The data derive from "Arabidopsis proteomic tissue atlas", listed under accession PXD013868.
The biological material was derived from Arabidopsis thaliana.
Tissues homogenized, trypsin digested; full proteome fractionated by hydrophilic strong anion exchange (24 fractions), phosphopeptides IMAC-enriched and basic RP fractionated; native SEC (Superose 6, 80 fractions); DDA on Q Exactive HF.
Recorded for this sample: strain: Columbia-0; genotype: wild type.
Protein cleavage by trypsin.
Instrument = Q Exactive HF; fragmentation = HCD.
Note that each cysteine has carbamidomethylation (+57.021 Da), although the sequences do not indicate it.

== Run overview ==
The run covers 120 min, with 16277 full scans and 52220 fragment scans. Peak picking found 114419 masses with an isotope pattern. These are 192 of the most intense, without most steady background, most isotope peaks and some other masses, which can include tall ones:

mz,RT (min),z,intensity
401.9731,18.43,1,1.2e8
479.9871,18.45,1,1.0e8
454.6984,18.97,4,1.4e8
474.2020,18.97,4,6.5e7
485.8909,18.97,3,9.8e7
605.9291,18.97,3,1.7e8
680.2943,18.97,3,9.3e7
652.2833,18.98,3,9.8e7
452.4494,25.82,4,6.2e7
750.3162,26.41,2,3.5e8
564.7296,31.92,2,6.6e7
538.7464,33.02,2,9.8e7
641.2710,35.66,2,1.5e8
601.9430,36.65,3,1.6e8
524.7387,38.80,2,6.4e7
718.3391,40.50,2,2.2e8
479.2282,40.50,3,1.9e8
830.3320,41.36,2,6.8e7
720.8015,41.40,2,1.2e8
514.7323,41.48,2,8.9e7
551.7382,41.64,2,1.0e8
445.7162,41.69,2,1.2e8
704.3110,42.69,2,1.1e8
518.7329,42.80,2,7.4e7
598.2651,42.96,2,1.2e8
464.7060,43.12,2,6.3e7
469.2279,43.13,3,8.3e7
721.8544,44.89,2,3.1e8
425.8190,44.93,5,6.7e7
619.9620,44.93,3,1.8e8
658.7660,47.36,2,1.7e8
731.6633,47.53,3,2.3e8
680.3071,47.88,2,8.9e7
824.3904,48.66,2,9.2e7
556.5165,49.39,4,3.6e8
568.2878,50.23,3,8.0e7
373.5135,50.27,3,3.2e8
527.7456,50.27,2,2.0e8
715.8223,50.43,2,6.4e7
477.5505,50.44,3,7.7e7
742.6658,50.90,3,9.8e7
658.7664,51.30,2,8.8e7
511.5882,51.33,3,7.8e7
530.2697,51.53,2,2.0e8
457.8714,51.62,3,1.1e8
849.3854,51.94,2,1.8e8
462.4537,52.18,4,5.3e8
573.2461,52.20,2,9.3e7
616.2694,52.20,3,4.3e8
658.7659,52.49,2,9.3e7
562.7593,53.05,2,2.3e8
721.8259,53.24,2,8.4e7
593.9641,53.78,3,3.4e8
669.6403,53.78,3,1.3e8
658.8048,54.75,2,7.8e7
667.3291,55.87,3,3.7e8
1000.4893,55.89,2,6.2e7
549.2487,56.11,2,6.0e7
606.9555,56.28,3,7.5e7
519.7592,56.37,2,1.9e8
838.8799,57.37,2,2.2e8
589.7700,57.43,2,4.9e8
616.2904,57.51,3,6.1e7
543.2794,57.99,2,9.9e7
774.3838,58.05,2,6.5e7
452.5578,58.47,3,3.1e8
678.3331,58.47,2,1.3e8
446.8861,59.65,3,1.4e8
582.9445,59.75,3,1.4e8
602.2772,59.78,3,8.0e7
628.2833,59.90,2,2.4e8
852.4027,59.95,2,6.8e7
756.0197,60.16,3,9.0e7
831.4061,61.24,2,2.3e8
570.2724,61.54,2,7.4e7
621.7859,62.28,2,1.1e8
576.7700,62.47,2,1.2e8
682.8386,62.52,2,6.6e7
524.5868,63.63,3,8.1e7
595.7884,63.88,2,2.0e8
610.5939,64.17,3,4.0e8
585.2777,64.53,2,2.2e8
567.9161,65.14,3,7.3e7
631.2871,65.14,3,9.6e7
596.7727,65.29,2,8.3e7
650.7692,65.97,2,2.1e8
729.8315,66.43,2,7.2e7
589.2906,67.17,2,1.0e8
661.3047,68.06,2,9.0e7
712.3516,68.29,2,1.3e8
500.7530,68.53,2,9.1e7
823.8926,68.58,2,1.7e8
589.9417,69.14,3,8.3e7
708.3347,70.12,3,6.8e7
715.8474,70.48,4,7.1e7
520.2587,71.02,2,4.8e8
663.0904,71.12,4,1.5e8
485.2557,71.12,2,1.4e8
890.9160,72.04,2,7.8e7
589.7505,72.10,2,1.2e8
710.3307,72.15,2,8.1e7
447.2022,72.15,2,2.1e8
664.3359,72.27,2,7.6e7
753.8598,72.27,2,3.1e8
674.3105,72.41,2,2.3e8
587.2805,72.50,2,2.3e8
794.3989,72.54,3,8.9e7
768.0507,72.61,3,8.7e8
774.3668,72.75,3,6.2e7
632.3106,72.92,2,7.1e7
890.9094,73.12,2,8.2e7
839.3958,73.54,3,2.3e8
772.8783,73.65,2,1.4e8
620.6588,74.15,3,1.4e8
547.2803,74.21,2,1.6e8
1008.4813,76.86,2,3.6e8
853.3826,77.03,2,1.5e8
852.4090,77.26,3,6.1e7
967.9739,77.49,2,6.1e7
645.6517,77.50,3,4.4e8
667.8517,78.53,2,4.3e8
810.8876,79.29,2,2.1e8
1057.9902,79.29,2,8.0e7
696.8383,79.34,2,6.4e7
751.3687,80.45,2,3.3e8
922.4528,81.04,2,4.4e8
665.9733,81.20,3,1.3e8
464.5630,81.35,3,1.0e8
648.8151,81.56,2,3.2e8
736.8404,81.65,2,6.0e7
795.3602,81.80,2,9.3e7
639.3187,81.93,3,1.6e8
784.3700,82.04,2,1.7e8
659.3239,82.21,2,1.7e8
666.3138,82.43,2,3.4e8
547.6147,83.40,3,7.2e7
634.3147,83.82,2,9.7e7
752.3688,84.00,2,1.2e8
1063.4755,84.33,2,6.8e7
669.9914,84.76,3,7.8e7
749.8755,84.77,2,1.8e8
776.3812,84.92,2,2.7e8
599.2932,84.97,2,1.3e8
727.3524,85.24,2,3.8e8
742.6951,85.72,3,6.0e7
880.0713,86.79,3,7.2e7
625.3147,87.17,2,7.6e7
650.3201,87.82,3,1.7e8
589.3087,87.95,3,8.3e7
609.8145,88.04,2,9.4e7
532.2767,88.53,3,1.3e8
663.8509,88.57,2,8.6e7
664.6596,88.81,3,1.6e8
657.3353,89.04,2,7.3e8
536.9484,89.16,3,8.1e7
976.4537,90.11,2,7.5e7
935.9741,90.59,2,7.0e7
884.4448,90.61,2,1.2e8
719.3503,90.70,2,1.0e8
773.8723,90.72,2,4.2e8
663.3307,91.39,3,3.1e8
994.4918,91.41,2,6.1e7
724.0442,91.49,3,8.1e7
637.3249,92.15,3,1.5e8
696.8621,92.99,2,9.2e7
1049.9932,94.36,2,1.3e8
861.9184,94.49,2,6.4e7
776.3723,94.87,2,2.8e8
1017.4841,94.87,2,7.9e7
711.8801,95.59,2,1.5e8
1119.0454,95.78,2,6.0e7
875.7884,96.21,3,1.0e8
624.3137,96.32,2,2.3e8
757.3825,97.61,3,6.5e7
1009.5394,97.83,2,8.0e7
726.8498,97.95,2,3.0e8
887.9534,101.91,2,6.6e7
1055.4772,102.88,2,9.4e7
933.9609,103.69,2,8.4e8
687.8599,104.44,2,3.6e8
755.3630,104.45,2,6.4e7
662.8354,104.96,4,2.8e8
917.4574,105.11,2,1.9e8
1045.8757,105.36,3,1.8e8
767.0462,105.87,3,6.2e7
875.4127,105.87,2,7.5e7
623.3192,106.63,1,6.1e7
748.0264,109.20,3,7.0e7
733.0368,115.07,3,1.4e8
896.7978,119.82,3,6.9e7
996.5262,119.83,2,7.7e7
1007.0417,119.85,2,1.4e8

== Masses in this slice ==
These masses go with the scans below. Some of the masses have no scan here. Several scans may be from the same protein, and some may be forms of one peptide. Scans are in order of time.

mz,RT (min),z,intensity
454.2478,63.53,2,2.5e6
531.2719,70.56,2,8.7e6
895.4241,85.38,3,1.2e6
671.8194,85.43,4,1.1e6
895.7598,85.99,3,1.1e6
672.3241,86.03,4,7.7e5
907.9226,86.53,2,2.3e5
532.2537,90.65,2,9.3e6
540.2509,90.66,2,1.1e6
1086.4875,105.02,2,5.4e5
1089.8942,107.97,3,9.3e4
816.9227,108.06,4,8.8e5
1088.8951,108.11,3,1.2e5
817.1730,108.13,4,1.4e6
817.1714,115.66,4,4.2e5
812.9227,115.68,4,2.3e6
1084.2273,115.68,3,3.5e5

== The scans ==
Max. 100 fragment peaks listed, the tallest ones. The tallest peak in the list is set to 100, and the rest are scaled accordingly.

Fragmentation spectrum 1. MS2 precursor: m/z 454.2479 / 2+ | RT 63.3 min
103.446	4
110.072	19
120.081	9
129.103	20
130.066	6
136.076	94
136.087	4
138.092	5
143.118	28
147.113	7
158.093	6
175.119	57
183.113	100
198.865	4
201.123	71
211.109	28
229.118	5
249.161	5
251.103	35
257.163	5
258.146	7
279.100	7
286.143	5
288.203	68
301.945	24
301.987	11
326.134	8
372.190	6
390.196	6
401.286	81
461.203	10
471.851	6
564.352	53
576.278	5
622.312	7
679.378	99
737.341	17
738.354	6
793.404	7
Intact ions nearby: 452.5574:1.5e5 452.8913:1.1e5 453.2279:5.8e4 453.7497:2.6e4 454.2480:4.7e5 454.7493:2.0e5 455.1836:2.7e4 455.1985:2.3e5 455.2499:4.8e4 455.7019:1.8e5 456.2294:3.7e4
Candidates, best first:
1. EVDYLLR	45%
2. EVDYLIR	45%
The I/L forms fit the peaks equally well.
Protein: Ribulose bisphosphate carboxylase small subunit 1A, chloroplastic (RBCS-1A, P10795) (or a close relative)
Peaks accounted for (first sequence):
  175.12 y1
  288.20 y2
  401.29 y3
  564.35 y4
  679.38 y5
  229.12 b2
  158.09 y1-17
  211.11 b2-18
  326.13 b3-18
  201.12 a2
  251.10 int DY-28
  279.10 int DY
  136.08 immonium Y

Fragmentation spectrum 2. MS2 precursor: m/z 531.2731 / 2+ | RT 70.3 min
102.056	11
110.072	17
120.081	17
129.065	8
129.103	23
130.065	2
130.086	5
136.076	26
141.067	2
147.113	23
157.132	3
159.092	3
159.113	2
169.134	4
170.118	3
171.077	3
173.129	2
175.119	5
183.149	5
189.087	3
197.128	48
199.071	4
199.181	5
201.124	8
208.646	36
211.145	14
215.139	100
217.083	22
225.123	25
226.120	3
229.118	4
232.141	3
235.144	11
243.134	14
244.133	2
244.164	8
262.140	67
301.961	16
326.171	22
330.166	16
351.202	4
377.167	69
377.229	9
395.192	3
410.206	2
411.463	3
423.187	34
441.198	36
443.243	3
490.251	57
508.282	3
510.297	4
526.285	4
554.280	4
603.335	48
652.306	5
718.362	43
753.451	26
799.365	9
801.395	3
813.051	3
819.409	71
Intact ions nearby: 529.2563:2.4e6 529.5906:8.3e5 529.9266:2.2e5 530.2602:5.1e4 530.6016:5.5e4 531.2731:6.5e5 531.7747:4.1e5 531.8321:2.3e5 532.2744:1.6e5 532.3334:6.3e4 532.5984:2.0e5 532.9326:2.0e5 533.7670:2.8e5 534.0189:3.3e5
Candidates, best first:
1. ELTDLIDDK	99%
Protein: Protein CDI (CDI, Q9XIP8)
Peaks accounted for:
  147.11 y1
  262.14 y2
  377.17 y3
  490.25 y4
  603.34 y5
  718.36 y6
  819.41 y7
  410.21 y7^2
  243.13 b2
  129.10 y1-18
  130.09 y1-17
  801.40 y7-18
  225.12 b2-18
  326.17 b3-18
  441.20 b4-18
  554.28 b5-18
  102.06 a1
  215.14 a2
  189.09 int TD-28
  199.07 int TD-18
  201.12 int DL-28
  217.08 int TD
  229.12 int DL
  330.17 int LTD

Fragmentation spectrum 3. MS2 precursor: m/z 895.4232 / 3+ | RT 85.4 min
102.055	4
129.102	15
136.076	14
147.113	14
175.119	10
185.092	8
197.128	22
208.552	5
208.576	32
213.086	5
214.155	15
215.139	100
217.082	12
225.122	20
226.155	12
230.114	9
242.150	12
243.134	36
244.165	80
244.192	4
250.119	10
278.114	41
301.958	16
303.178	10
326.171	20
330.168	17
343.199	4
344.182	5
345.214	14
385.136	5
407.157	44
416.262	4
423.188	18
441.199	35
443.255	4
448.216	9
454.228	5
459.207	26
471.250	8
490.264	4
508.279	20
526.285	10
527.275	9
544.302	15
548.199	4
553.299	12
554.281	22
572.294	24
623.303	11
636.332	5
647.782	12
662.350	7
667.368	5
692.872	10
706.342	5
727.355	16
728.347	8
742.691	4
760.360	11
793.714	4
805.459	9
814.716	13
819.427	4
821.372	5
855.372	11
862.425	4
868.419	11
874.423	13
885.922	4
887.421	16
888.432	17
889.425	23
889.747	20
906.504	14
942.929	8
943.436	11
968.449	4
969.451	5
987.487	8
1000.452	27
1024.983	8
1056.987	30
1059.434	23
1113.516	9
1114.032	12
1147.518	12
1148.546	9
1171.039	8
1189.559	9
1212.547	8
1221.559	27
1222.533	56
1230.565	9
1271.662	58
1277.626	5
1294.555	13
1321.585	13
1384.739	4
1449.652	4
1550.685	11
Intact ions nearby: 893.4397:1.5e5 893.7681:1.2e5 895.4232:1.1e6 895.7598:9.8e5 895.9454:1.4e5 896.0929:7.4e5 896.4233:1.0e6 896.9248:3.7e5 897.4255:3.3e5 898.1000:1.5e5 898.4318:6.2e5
Compared with scan 2, this peptide measures about 1622.72 Da heavier. Recurring here: scan 2's b2 and y1. Shifted by that mass, divided by the ion's charge: scan 2's y7^2 to 1221.56 (y20^2 here).
Candidates, best first:
1. ELTDLIDDKYAIM(ox)CVQHDYTPK	99%
Protein: Protein CDI (CDI, Q9XIP8)
Peaks accounted for:
  147.11 y1
  244.17 y2
  345.21 y3
  508.28 y4
  623.30 y5
  760.36 y6
  987.49 y8
  1147.52 y9
  1294.56 y10
  647.78 y10^2
  821.37 y13^2
  942.93 y15^2
  1000.45 y16^2
  1056.99 y17^2
  1171.04 y19^2
  1221.56 y20^2
  814.72 y20^3
  243.13 b2
  344.18 b3
  459.21 b4
  572.29 b5
  1277.63 b11
  129.10 y1-18
  226.16 y2-18
  490.26 y4-18
  968.45 y16-64^2
  225.12 b2-18
  326.17 b3-18
  441.20 b4-18
  554.28 b5-18
  667.37 b6-18
  1189.56 b10-17
  1212.55 b20-17^2
  102.06 a1
  215.14 a2
  889.43 p-18^3
  889.75 p-17^3
  217.08 int TD
  330.17 int LTD
  136.08 immonium Y
  943.44 y15^2+i
Likely also present: QITQVYGFYDECLR (2+, m/z 896.42): y1 175.12, b2 242.15, b3 343.20, y10 1321.59, y11 1449.65, y12 1550.69

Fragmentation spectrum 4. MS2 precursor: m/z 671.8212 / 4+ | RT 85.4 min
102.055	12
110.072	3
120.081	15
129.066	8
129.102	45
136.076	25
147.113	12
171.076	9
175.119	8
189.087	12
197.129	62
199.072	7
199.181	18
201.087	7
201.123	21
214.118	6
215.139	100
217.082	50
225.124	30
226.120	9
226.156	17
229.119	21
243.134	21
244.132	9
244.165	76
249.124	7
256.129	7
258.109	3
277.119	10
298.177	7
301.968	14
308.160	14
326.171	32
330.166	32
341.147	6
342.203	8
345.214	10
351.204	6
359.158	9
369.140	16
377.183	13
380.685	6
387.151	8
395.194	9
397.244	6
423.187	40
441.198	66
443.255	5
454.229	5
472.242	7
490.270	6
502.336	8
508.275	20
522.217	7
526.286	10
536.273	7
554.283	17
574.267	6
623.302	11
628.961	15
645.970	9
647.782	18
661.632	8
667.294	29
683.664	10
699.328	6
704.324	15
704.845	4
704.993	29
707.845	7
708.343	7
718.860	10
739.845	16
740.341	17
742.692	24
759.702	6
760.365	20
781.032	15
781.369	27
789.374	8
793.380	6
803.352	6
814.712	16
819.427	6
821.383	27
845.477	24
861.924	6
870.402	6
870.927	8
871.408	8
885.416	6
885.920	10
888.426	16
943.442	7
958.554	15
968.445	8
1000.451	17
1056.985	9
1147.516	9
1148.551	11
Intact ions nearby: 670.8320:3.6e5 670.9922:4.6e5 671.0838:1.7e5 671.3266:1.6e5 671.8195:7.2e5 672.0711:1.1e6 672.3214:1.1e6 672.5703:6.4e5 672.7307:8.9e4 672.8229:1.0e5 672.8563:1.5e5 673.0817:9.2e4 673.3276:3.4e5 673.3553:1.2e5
Same neutral mass as scan 3, at another charge and at about the same time. Recurring here: that scan's y5, y6, y9, y10^2, y13^2, y16^2, y17^2 and y20^3.
Candidates, best first:
1. ELTDLIDDKYAIM(ox)CVQHDYTPK	99%
Protein: Protein CDI (CDI, Q9XIP8)
Peaks accounted for:
  147.11 y1
  244.17 y2
  345.21 y3
  508.28 y4
  623.30 y5
  760.37 y6
  380.69 y6^2
  888.43 y7
  1147.52 y9
  574.27 y9^2
  647.78 y10^2
  704.32 y11^2
  739.85 y12^2
  821.38 y13^2
  885.42 y14^2
  628.96 y15^3
  1000.45 y16^2
  667.29 y16^3
  1056.99 y17^2
  704.99 y17^3
  742.69 y18^3
  781.03 y19^3
  814.71 y20^3
  243.13 b2
  129.10 y1-18
  226.16 y2-18
  490.27 y4-18
  870.40 y7-18
  871.41 y7-17
  707.85 y12-64^2
  789.37 y13-64^2
  968.45 y16-64^2
  225.12 b2-18
  326.17 b3-18
  441.20 b4-18
  554.28 b5-18
  102.06 a1
  215.14 a2
  189.09 int TD-28
  199.07 int TD-18
  201.12 int DL-28
  217.08 int TD
  229.12 int DL
  330.17 int LTD
  342.20 int DLI
  359.16 int DDK
  472.24 int IDDK
  522.22 int DDKY
  110.07 immonium H
  136.08 immonium Y
  708.34 y12-64^2+i
  740.34 y12^2+i
  781.37 y19^3+i
  885.92 y14^2+i

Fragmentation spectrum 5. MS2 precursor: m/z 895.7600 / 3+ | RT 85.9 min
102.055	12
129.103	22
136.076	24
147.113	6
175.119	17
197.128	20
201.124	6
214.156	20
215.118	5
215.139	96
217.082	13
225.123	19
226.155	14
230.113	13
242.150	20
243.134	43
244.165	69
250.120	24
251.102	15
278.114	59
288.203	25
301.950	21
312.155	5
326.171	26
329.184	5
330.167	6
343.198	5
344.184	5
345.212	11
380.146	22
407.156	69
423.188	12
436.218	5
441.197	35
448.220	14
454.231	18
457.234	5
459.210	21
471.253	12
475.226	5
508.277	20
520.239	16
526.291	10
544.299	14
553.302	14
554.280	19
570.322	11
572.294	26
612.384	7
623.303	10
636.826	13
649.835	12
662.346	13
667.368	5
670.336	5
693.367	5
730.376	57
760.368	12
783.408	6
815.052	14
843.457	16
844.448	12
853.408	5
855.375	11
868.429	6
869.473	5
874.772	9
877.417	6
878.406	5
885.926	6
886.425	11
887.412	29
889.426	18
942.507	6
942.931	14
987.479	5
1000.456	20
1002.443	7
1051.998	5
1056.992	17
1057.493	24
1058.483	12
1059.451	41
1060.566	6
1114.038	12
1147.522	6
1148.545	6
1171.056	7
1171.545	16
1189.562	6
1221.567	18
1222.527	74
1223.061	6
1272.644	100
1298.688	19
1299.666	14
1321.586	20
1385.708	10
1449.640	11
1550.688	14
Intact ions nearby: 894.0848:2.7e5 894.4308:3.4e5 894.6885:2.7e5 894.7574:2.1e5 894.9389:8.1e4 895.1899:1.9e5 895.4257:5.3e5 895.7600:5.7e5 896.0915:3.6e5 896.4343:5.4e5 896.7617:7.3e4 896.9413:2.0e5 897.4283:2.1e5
Candidates, best first:
1. ELTDLIDDKYAIM(ox)CVQHDYTPK with an M+1 precursor	99%
Protein: Protein CDI (CDI, Q9XIP8)
Peaks accounted for:
  147.11 y1
  244.17 y2
  345.21 y3
  508.28 y4
  623.30 y5
  312.16 y5^2
  760.37 y6
  987.48 y8
  1147.52 y9
  942.93 y15^2
  1000.46 y16^2
  1056.99 y17^2
  1171.06 y19^2
  1221.57 y20^2
  243.13 b2
  344.18 b3
  459.21 b4
  572.29 b5
  129.10 y1-18
  226.16 y2-18
  225.12 b2-18
  326.17 b3-18
  441.20 b4-18
  554.28 b5-18
  667.37 b6-18
  1189.56 b10-17
  102.06 a1
  215.14 a2
  544.30 a5
  889.43 p-18^3
  330.17 int LTD
  380.15 int DYT
  136.08 immonium Y
  1057.49 y17^2+i

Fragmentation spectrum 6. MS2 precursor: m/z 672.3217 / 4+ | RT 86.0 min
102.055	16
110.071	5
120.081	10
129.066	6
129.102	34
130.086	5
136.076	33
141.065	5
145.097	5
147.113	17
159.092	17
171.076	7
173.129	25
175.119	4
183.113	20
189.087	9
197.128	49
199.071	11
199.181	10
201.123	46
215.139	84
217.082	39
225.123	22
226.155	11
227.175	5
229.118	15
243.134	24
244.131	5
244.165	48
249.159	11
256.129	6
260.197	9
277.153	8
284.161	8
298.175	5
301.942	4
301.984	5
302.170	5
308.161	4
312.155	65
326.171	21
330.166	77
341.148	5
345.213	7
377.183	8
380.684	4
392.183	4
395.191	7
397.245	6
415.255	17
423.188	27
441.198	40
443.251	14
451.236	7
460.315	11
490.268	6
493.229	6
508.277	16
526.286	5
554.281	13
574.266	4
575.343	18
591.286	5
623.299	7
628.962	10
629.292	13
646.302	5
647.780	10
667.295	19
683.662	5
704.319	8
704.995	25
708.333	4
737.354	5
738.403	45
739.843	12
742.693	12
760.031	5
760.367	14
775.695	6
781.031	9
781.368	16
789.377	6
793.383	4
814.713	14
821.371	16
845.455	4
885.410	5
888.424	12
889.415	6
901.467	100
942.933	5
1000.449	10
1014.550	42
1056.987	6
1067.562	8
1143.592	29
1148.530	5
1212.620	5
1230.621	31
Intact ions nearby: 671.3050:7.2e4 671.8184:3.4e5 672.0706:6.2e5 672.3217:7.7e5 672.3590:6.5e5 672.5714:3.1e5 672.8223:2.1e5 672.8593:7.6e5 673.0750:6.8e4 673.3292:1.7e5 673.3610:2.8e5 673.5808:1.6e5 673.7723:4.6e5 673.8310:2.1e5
Candidates, best first:
1. ELTDLIDDKYAIM(ox)CVQHDYTPK with an M+2 precursor	99%
Protein: Protein CDI (CDI, Q9XIP8)
Peaks accounted for:
  147.11 y1
  244.17 y2
  345.21 y3
  508.28 y4
  623.30 y5
  312.16 y5^2
  760.37 y6
  380.68 y6^2
  888.42 y7
  574.27 y9^2
  647.78 y10^2
  704.32 y11^2
  739.84 y12^2
  821.37 y13^2
  885.41 y14^2
  942.93 y15^2
  628.96 y15^3
  1000.45 y16^2
  667.30 y16^3
  1056.99 y17^2
  705.00 y17^3
  742.69 y18^3
  781.03 y19^3
  814.71 y20^3
  243.13 b2
  129.10 y1-18
  130.09 y1-17
  226.16 y2-18
  490.27 y4-18
  789.38 y13-64^2
  225.12 b2-18
  326.17 b3-18
  441.20 b4-18
  554.28 b5-18
  102.06 a1
  215.14 a2
  330.17 int LTD
  443.25 int LTDL
  110.07 immonium H
  136.08 immonium Y
  629.29 y15^3+i
  781.37 y19^3+i

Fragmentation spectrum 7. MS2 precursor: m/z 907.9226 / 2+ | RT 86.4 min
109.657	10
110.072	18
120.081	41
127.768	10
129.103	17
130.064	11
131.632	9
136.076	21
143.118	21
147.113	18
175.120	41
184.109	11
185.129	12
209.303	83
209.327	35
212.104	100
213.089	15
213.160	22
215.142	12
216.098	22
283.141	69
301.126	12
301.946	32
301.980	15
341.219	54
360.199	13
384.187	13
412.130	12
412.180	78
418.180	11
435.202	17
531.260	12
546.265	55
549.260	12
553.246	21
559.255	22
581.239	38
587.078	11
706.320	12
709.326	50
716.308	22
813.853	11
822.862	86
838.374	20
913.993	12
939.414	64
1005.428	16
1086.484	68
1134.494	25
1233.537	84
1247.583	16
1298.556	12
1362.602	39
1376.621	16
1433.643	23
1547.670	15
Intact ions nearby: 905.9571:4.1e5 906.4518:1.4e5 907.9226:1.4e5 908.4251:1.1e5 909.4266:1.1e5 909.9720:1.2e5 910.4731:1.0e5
Candidates, best first:
1. GIPNAEFFTEYGEANR	99%
Protein: Mitogen-activated protein kinase 15 (MPK15, Q9C9U4)
Peaks accounted for:
  175.12 y1
  360.20 y3
  546.27 y5
  709.33 y6
  838.37 y7
  939.41 y8
  1086.48 y9
  1233.54 y10
  1362.60 y11
  1433.64 y12
  1547.67 y13
  822.86 y14^2
  813.85 y14-18^2
  143.12 a2
  184.11 int PN-28
  212.10 int PN
  283.14 int PNA
  412.18 int PNAE
  559.26 int PNAEF
  706.32 int PNAEFF
  120.08 immonium F
  136.08 immonium Y

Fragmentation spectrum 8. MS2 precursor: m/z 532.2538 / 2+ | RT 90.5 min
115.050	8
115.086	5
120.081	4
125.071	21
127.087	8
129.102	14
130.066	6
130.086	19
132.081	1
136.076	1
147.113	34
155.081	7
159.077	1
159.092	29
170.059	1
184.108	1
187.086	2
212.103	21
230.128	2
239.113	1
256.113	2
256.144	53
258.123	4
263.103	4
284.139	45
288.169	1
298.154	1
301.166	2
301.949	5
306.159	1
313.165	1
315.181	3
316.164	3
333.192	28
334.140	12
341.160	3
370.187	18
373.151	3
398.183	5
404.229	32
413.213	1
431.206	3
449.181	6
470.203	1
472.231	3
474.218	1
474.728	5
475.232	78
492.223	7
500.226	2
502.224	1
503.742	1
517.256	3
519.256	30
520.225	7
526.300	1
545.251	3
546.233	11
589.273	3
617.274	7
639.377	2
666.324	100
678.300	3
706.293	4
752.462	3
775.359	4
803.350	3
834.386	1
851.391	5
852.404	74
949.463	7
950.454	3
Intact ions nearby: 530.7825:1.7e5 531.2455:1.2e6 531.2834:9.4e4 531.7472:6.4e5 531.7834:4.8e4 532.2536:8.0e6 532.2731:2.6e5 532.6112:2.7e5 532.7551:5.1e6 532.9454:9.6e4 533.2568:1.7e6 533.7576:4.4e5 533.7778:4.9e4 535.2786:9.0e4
Candidates, best first:
1. GGPWFDAWK	99%
Protein: Protein CDI (CDI, Q9XIP8)
Peaks accounted for:
  147.11 y1
  333.19 y2
  404.23 y3
  519.26 y4
  666.32 y5
  852.40 y6
  949.46 y7
  475.23 y7^2
  503.74 y8^2
  115.05 b2
  212.10 b3
  398.18 b4
  545.25 b5
  129.10 y1-18
  130.09 y1-17
  315.18 y2-18
  316.16 y2-17
  834.39 y6-18
  184.11 a3
  370.19 a4
  517.26 a5
  127.09 int GP-28
  155.08 int GP
  230.13 int AW-28
  256.14 int PW-28
  258.12 int AW
  263.10 int FD
  284.14 int PW
  334.14 int FDA
  341.16 int GPW
  373.15 int DAW
  431.21 int PWF
  449.18 int WFD
  546.23 int PWFD
  617.27 int PWFDA
  803.35 int PWFDAW
  120.08 immonium F
  159.09 immonium W

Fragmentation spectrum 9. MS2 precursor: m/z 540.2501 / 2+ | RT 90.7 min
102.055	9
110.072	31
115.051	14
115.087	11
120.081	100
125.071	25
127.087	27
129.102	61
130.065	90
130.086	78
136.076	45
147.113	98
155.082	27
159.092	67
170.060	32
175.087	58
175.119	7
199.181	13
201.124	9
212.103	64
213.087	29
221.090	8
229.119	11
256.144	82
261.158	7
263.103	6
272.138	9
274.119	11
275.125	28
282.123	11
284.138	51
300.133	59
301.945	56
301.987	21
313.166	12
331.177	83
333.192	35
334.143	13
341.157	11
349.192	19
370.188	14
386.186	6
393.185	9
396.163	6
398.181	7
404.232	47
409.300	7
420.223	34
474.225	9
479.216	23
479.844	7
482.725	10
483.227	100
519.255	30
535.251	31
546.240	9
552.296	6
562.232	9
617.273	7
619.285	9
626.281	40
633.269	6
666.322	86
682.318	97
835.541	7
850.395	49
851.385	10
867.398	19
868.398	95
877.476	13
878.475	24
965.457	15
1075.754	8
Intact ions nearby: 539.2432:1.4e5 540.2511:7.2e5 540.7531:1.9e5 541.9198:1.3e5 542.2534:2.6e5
Compared with scan 8, this peptide measures about 15.99 Da heavier. Shared peaks include scan 8's b2, b3, b4 and y1. Moved by the same mass: scan 8's y2 to 349.19, y3 to 420.22, y4 to 535.25, y5 to 682.32, y6 to 868.40.
Candidates, best first:
1. GGPWFDAW(ox)K	55%
2. GGPW(ox)FDAWK	15%
Positional isomers that this scan does not fully resolve.
Protein: Protein CDI (CDI, Q9XIP8), if the peptide is right
Peaks accounted for (first sequence):
  147.11 y1
  349.19 y2
  420.22 y3
  535.25 y4
  682.32 y5
  868.40 y6
  965.46 y7
  483.23 y7^2
  115.05 b2
  212.10 b3
  398.18 b4
  129.10 y1-18
  130.09 y1-17
  331.18 y2-18
  850.40 y6-18
  851.39 y6-17
  474.23 y7-18^2
  370.19 a4
  334.14 int FDA
  617.27 int PWFDA
  120.08 immonium F
  159.09 immonium W

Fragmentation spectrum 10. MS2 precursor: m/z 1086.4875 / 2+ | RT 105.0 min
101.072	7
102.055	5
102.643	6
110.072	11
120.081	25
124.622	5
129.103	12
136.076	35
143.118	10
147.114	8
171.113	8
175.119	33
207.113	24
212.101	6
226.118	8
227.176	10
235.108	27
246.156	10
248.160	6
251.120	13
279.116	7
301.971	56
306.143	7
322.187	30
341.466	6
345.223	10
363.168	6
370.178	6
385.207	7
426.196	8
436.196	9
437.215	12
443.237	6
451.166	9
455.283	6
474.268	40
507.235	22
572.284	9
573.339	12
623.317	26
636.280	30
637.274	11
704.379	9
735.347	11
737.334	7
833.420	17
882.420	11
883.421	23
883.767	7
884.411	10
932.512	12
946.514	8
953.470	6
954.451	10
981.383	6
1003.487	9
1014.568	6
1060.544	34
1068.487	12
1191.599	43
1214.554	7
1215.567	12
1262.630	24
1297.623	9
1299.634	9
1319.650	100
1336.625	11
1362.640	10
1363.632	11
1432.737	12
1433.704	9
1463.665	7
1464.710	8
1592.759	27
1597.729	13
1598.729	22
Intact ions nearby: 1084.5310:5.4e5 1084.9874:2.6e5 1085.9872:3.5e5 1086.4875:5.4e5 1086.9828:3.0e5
Candidates, best first:
1. MFGDECLGAMNIEMVEVAR	99%
Protein: Glucuronokinase 1 (GLCAK1, Q93ZC9) (or a close relative)
Peaks accounted for:
  175.12 y1
  246.16 y2
  345.22 y3
  474.27 y4
  573.34 y5
  704.38 y6
  833.42 y7
  946.51 y8
  1060.54 y9
  1191.60 y10
  1262.63 y11
  1319.65 y12
  1432.74 y13
  1592.76 y14
  279.12 b2
  451.17 b4
  981.38 b9
  251.12 a2
  102.06 immonium E
  120.08 immonium F

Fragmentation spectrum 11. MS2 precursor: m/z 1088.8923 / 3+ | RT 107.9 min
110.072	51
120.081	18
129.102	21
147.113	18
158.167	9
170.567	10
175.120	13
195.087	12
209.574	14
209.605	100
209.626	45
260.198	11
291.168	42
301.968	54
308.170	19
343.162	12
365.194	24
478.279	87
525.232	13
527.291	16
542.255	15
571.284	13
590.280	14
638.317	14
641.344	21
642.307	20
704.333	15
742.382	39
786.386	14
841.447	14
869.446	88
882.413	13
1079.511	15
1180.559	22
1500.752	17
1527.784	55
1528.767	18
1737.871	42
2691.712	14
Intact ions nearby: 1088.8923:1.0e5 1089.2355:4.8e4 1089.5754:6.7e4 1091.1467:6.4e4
Candidates, best first:
1. LGHGIYTPM(ox)DISLLPPLHLIYAENPSDSGK	90%
Protein: Glucuronokinase 1 (GLCAK1, Q93ZC9)
Peaks accounted for:
  147.11 y1
  291.17 y3
  590.28 y6
  704.33 y7
  1180.56 y11
  1737.87 y16
  869.45 y16^2
  308.17 b3
  365.19 b4
  478.28 b5
  641.34 b6
  742.38 b7
  1527.78 b14
  129.10 y1-18
  195.09 y4-17^2
  525.23 y10-18^2
  638.32 y12-18^2
  542.26 b10-18^2
  642.31 b12-18^2
  110.07 immonium H

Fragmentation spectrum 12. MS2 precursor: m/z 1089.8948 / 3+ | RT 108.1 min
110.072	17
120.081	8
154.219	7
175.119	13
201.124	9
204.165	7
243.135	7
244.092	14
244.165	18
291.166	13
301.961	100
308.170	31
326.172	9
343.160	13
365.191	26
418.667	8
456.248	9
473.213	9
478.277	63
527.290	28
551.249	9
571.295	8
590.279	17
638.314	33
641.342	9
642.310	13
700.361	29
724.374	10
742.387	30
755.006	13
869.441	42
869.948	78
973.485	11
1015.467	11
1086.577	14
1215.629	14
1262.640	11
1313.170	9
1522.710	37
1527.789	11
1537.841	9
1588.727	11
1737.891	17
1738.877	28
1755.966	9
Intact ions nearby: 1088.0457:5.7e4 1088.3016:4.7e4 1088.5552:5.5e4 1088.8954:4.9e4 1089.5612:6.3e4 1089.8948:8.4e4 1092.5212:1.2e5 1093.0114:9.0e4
Candidates, best first:
1. LGHGIYTPM(ox)DISLLPPLHLIYAENPSDSGK with an M+3 precursor	70%
2. LGHGIYTPM(ox)DISLLPPLHLIYAEN(deam)PSDSGK with an M+2 precursor	20%
The extra dalton could be deamidation or an isotope peak.
Protein: Glucuronokinase 1 (GLCAK1, Q93ZC9)
Peaks accounted for (first sequence):
  291.17 y3
  590.28 y6
  1737.89 y16
  869.44 y16^2
  308.17 b3
  365.19 b4
  478.28 b5
  641.34 b6
  742.39 b7
  551.25 b10^2
  1527.79 b14
  638.31 y12-18^2
  724.37 b7-18
  642.31 b12-18^2
  110.07 immonium H
  869.95 y16^2+i

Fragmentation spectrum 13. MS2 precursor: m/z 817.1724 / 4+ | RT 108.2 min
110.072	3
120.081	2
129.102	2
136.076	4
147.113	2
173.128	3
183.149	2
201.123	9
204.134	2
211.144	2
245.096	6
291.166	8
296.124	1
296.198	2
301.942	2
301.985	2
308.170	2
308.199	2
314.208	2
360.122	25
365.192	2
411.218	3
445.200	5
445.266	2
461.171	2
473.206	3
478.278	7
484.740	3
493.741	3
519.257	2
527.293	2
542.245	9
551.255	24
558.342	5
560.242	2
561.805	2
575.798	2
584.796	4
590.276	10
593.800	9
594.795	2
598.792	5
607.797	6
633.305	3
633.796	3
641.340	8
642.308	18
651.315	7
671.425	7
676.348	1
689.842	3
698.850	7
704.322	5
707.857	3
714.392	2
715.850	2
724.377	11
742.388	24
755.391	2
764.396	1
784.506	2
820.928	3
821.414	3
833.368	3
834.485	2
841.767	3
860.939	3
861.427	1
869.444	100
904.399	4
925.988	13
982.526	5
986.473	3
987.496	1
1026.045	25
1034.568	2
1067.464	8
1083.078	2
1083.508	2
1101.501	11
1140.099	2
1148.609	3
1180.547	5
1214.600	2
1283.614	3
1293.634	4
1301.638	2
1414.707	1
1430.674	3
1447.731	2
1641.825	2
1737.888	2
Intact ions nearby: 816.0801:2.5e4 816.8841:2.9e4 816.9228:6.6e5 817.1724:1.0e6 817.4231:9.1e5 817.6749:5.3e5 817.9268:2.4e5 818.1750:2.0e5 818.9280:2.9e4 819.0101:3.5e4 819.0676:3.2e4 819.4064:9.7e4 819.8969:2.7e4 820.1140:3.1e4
Candidates, best first:
1. LGHGIYTPM(ox)DISLLPPLHLIYAENPSDSGK with an M+1 precursor	98%
Protein: Glucuronokinase 1 (GLCAK1, Q93ZC9)
Peaks accounted for:
  147.11 y1
  204.13 y2
  291.17 y3
  590.28 y6
  704.32 y7
  833.37 y8
  904.40 y9
  1067.46 y10
  1180.55 y11
  1293.63 y12
  1430.67 y13
  715.85 y13^2
  820.93 y15^2
  1737.89 y16
  869.44 y16^2
  925.99 y17^2
  982.53 y18^2
  1026.05 y19^2
  1140.10 y21^2
  841.77 y23^3
  308.17 b3
  365.19 b4
  478.28 b5
  641.34 b6
  742.39 b7
  986.47 b9
  493.74 b9^2
  1101.50 b10
  551.26 b10^2
  1214.60 b11
  607.80 b11^2
  651.32 b12^2
  1414.71 b13
  707.86 b13^2
  764.40 b14^2
  129.10 y1-18
  860.94 y16-17^2
  724.38 b7-18
  411.22 b8-18^2
  484.74 b9-18^2
  542.25 b10-18^2
  598.79 b11-18^2
  1283.61 b12-18
  642.31 b12-18^2
  698.85 b13-18^2
  755.39 b14-18^2
  714.39 a7
  173.13 int IS-28
  183.15 int LP-28
  201.12 int IS
  211.14 int LP
  245.10 int PM(ox)
  296.20 int ISL-18
  308.20 int LPP
  314.21 int ISL
  360.12 int PM(ox)D
  461.17 int TPM(ox)D
  473.21 int PM(ox)DI
  558.34 int PPLHL
  560.24 int PM(ox)DIS
  671.43 int PPLHLI
  110.07 immonium H
  136.08 immonium Y

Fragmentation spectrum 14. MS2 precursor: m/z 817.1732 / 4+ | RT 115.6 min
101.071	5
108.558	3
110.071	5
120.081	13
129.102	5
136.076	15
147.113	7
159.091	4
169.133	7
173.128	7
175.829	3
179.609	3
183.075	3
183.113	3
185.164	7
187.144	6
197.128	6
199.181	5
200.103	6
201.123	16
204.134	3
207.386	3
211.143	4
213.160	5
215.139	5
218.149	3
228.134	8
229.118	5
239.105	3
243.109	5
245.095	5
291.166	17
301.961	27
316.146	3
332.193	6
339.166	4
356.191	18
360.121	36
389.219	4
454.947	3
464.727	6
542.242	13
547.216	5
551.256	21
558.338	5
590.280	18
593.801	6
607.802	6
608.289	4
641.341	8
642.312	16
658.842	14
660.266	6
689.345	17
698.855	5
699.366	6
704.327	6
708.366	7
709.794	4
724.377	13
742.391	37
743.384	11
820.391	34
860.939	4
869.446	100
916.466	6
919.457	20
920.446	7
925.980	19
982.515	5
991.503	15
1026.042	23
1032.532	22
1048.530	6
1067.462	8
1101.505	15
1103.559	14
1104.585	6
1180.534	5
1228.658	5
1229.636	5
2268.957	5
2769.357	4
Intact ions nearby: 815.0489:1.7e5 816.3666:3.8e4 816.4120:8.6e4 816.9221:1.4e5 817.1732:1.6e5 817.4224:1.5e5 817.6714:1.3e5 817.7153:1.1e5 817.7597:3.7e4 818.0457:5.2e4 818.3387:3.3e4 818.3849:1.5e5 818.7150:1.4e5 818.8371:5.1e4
Candidates, best first:
1. LGHGIYTPM(ox)DISLLPPLHLIYAENPSDSGK with an M+1 precursor	90%
Protein: Glucuronokinase 1 (GLCAK1, Q93ZC9)
Peaks accounted for:
  147.11 y1
  204.13 y2
  291.17 y3
  590.28 y6
  704.33 y7
  1067.46 y10
  1180.53 y11
  869.45 y16^2
  925.98 y17^2
  982.52 y18^2
  1026.04 y19^2
  641.34 b6
  742.39 b7
  1101.51 b10
  551.26 b10^2
  607.80 b11^2
  129.10 y1-18
  860.94 y16-17^2
  2769.36 y25-18
  724.38 b7-18
  542.24 b10-18^2
  642.31 b12-18^2
  698.86 b13-18^2
  173.13 int IS-28
  183.11 int IS-18
  201.12 int IS
  211.14 int LP
  229.12 int DI
  245.10 int PM(ox)
  360.12 int PM(ox)D
  558.34 int PPLHL
  110.07 immonium H
  136.08 immonium Y

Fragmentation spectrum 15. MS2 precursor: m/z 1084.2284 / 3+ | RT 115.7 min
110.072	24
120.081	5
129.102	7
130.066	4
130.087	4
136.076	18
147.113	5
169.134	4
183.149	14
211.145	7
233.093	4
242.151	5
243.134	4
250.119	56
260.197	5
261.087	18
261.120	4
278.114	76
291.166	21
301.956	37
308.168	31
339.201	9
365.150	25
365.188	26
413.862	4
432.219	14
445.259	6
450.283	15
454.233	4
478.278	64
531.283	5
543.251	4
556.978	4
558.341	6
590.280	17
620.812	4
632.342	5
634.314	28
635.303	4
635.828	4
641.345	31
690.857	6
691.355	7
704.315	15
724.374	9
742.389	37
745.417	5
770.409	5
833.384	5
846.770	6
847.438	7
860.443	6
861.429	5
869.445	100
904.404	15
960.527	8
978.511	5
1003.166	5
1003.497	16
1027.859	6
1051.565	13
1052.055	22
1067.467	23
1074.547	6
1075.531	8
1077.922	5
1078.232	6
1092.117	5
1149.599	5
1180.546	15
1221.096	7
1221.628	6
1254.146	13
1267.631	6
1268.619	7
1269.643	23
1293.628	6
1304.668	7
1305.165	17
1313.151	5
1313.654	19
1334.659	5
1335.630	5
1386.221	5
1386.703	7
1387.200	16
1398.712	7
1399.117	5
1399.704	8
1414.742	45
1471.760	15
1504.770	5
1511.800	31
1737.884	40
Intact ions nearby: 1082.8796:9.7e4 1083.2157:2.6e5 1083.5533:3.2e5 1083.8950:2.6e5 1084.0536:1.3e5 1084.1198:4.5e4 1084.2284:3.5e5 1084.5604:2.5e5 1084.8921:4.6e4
Candidates, best first:
1. LGHGIYTPMDISLLPPLHLIYAENPSDSGK with an M+2 precursor	99%
Protein: Glucuronokinase 1 (GLCAK1, Q93ZC9)
Peaks accounted for:
  147.11 y1
  291.17 y3
  590.28 y6
  704.32 y7
  904.40 y9
  1067.47 y10
  1180.55 y11
  1293.63 y12
  1737.88 y16
  869.45 y16^2
  1254.15 y23^2
  1304.67 y24^2
  1386.22 y25^2
  308.17 b3
  365.19 b4
  478.28 b5
  641.35 b6
  742.39 b7
  543.25 b10^2
  1398.71 b13
  1511.80 b14
  978.51 b18^2
  129.10 y1-18
  130.09 y1-17
  860.44 y16-18^2
  724.37 b7-18
  1267.63 b12-18
  634.31 b12-18^2
  690.86 b13-18^2
  450.28 a5
  183.15 int LP-28
  211.15 int LP
  445.26 int PPLH
  558.34 int PPLHL
  110.07 immonium H
  136.08 immonium Y
  691.36 b13-18^2+i
  1305.17 y24^2+i
  1399.70 b13+i

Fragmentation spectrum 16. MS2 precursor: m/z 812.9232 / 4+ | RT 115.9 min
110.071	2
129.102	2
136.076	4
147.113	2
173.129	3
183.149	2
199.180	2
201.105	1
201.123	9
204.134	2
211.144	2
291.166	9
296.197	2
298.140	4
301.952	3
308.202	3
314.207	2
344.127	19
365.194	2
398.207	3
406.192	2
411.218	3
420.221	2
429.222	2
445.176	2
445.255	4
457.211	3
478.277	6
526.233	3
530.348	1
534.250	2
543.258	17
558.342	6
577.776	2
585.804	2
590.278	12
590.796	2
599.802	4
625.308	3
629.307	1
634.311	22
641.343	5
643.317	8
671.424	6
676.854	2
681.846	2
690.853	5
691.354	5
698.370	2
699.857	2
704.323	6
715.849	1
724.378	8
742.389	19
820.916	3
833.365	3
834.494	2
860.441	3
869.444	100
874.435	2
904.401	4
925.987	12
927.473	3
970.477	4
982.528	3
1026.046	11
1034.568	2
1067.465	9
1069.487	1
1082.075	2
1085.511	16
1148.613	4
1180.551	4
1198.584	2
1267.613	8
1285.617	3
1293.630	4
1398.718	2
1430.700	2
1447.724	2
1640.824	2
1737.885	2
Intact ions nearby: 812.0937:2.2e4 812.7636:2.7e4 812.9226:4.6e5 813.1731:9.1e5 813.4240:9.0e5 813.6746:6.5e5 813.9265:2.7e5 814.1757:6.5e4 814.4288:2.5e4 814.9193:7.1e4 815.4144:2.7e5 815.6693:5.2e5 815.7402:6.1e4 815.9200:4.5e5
Compared with scan 11, this peptide measures about 15.99 Da lighter. Recurring here: scan 11's b7, y1, y3, y6, y7, y11, y16 and y16^2.
Candidates, best first:
1. LGHGIYTPMDISLLPPLHLIYAENPSDSGK	99%
Protein: Glucuronokinase 1 (GLCAK1, Q93ZC9)
Peaks accounted for:
  147.11 y1
  204.13 y2
  291.17 y3
  406.19 y4
  590.28 y6
  704.32 y7
  833.37 y8
  904.40 y9
  1067.47 y10
  1180.55 y11
  1293.63 y12
  1430.70 y13
  715.85 y13^2
  1640.82 y15
  820.92 y15^2
  1737.89 y16
  869.44 y16^2
  925.99 y17^2
  982.53 y18^2
  1026.05 y19^2
  365.19 b4
  478.28 b5
  641.34 b6
  742.39 b7
  420.22 b8^2
  970.48 b9
  1085.51 b10
  543.26 b10^2
  1198.58 b11
  599.80 b11^2
  1285.62 b12
  643.32 b12^2
  1398.72 b13
  699.86 b13^2
  129.10 y1-18
  860.44 y16-18^2
  724.38 b7-18
  411.22 b8-18^2
  534.25 b10-18^2
  590.80 b11-18^2
  1267.61 b12-18
  634.31 b12-18^2
  690.85 b13-18^2
  173.13 int IS-28
  183.15 int LP-28
  201.12 int IS
  211.14 int LP
  296.20 int ISL-18
  314.21 int ISL
  344.13 int PMD
  445.18 int TPMD
  445.26 int PPLH
  457.21 int PMDI
  558.34 int PPLHL
  671.42 int PPLHLI
  110.07 immonium H
  136.08 immonium Y
  691.35 b13-18^2+i

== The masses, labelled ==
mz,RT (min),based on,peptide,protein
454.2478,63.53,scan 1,EVDYLLR (I or L uncertain),RBCS-1A (or a close relative)
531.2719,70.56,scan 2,ELTDLIDDK,CDI
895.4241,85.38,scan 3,ELTDLIDDKYAIM(ox)CVQHDYTPK,CDI
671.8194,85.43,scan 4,ELTDLIDDKYAIM(ox)CVQHDYTPK,CDI
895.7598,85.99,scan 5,ELTDLIDDKYAIM(ox)CVQHDYTPK with an M+1 precursor,CDI
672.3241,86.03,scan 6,ELTDLIDDKYAIM(ox)CVQHDYTPK with an M+2 precursor,CDI
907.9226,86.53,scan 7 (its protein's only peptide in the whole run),GIPNAEFFTEYGEANR,MPK15 (rests on one peptide)
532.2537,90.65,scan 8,GGPWFDAWK,CDI
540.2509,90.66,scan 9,GGPWFDAW(ox)K (uncertain),"CDI, if the peptide is right"
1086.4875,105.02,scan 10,MFGDECLGAMNIEMVEVAR,GLCAK1 (or a close relative)
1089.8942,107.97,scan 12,LGHGIYTPM(ox)DISLLPPLHLIYAENPSDSGK with an M+3 precursor (uncertain),GLCAK1
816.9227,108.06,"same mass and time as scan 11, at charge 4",LGHGIYTPM(ox)DISLLPPLHLIYAENPSDSGK,GLCAK1
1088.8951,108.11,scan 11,LGHGIYTPM(ox)DISLLPPLHLIYAENPSDSGK,GLCAK1
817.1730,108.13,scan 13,LGHGIYTPM(ox)DISLLPPLHLIYAENPSDSGK with an M+1 precursor,GLCAK1
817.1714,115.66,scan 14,LGHGIYTPM(ox)DISLLPPLHLIYAENPSDSGK with an M+1 precursor,GLCAK1
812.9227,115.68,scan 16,LGHGIYTPMDISLLPPLHLIYAENPSDSGK,GLCAK1
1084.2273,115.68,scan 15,LGHGIYTPMDISLLPPLHLIYAENPSDSGK with an M+2 precursor,GLCAK1

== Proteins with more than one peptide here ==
- Scans 2, 3, 4, 5, 6 and 8: 3 peptides of Protein CDI (CDI, Q9XIP8). These scans cover residues 112-133 and 224-232 of its 259 residues. Scan 9 may belong here too.
- Scans 10, 11, 12, 13, 14, 15 and 16: 2 peptides of Glucuronokinase 1 (GLCAK1, Q93ZC9). These scans cover residues 201-230 and 286-304 of its 362 residues. 1 of the peptides could also come from a close relative.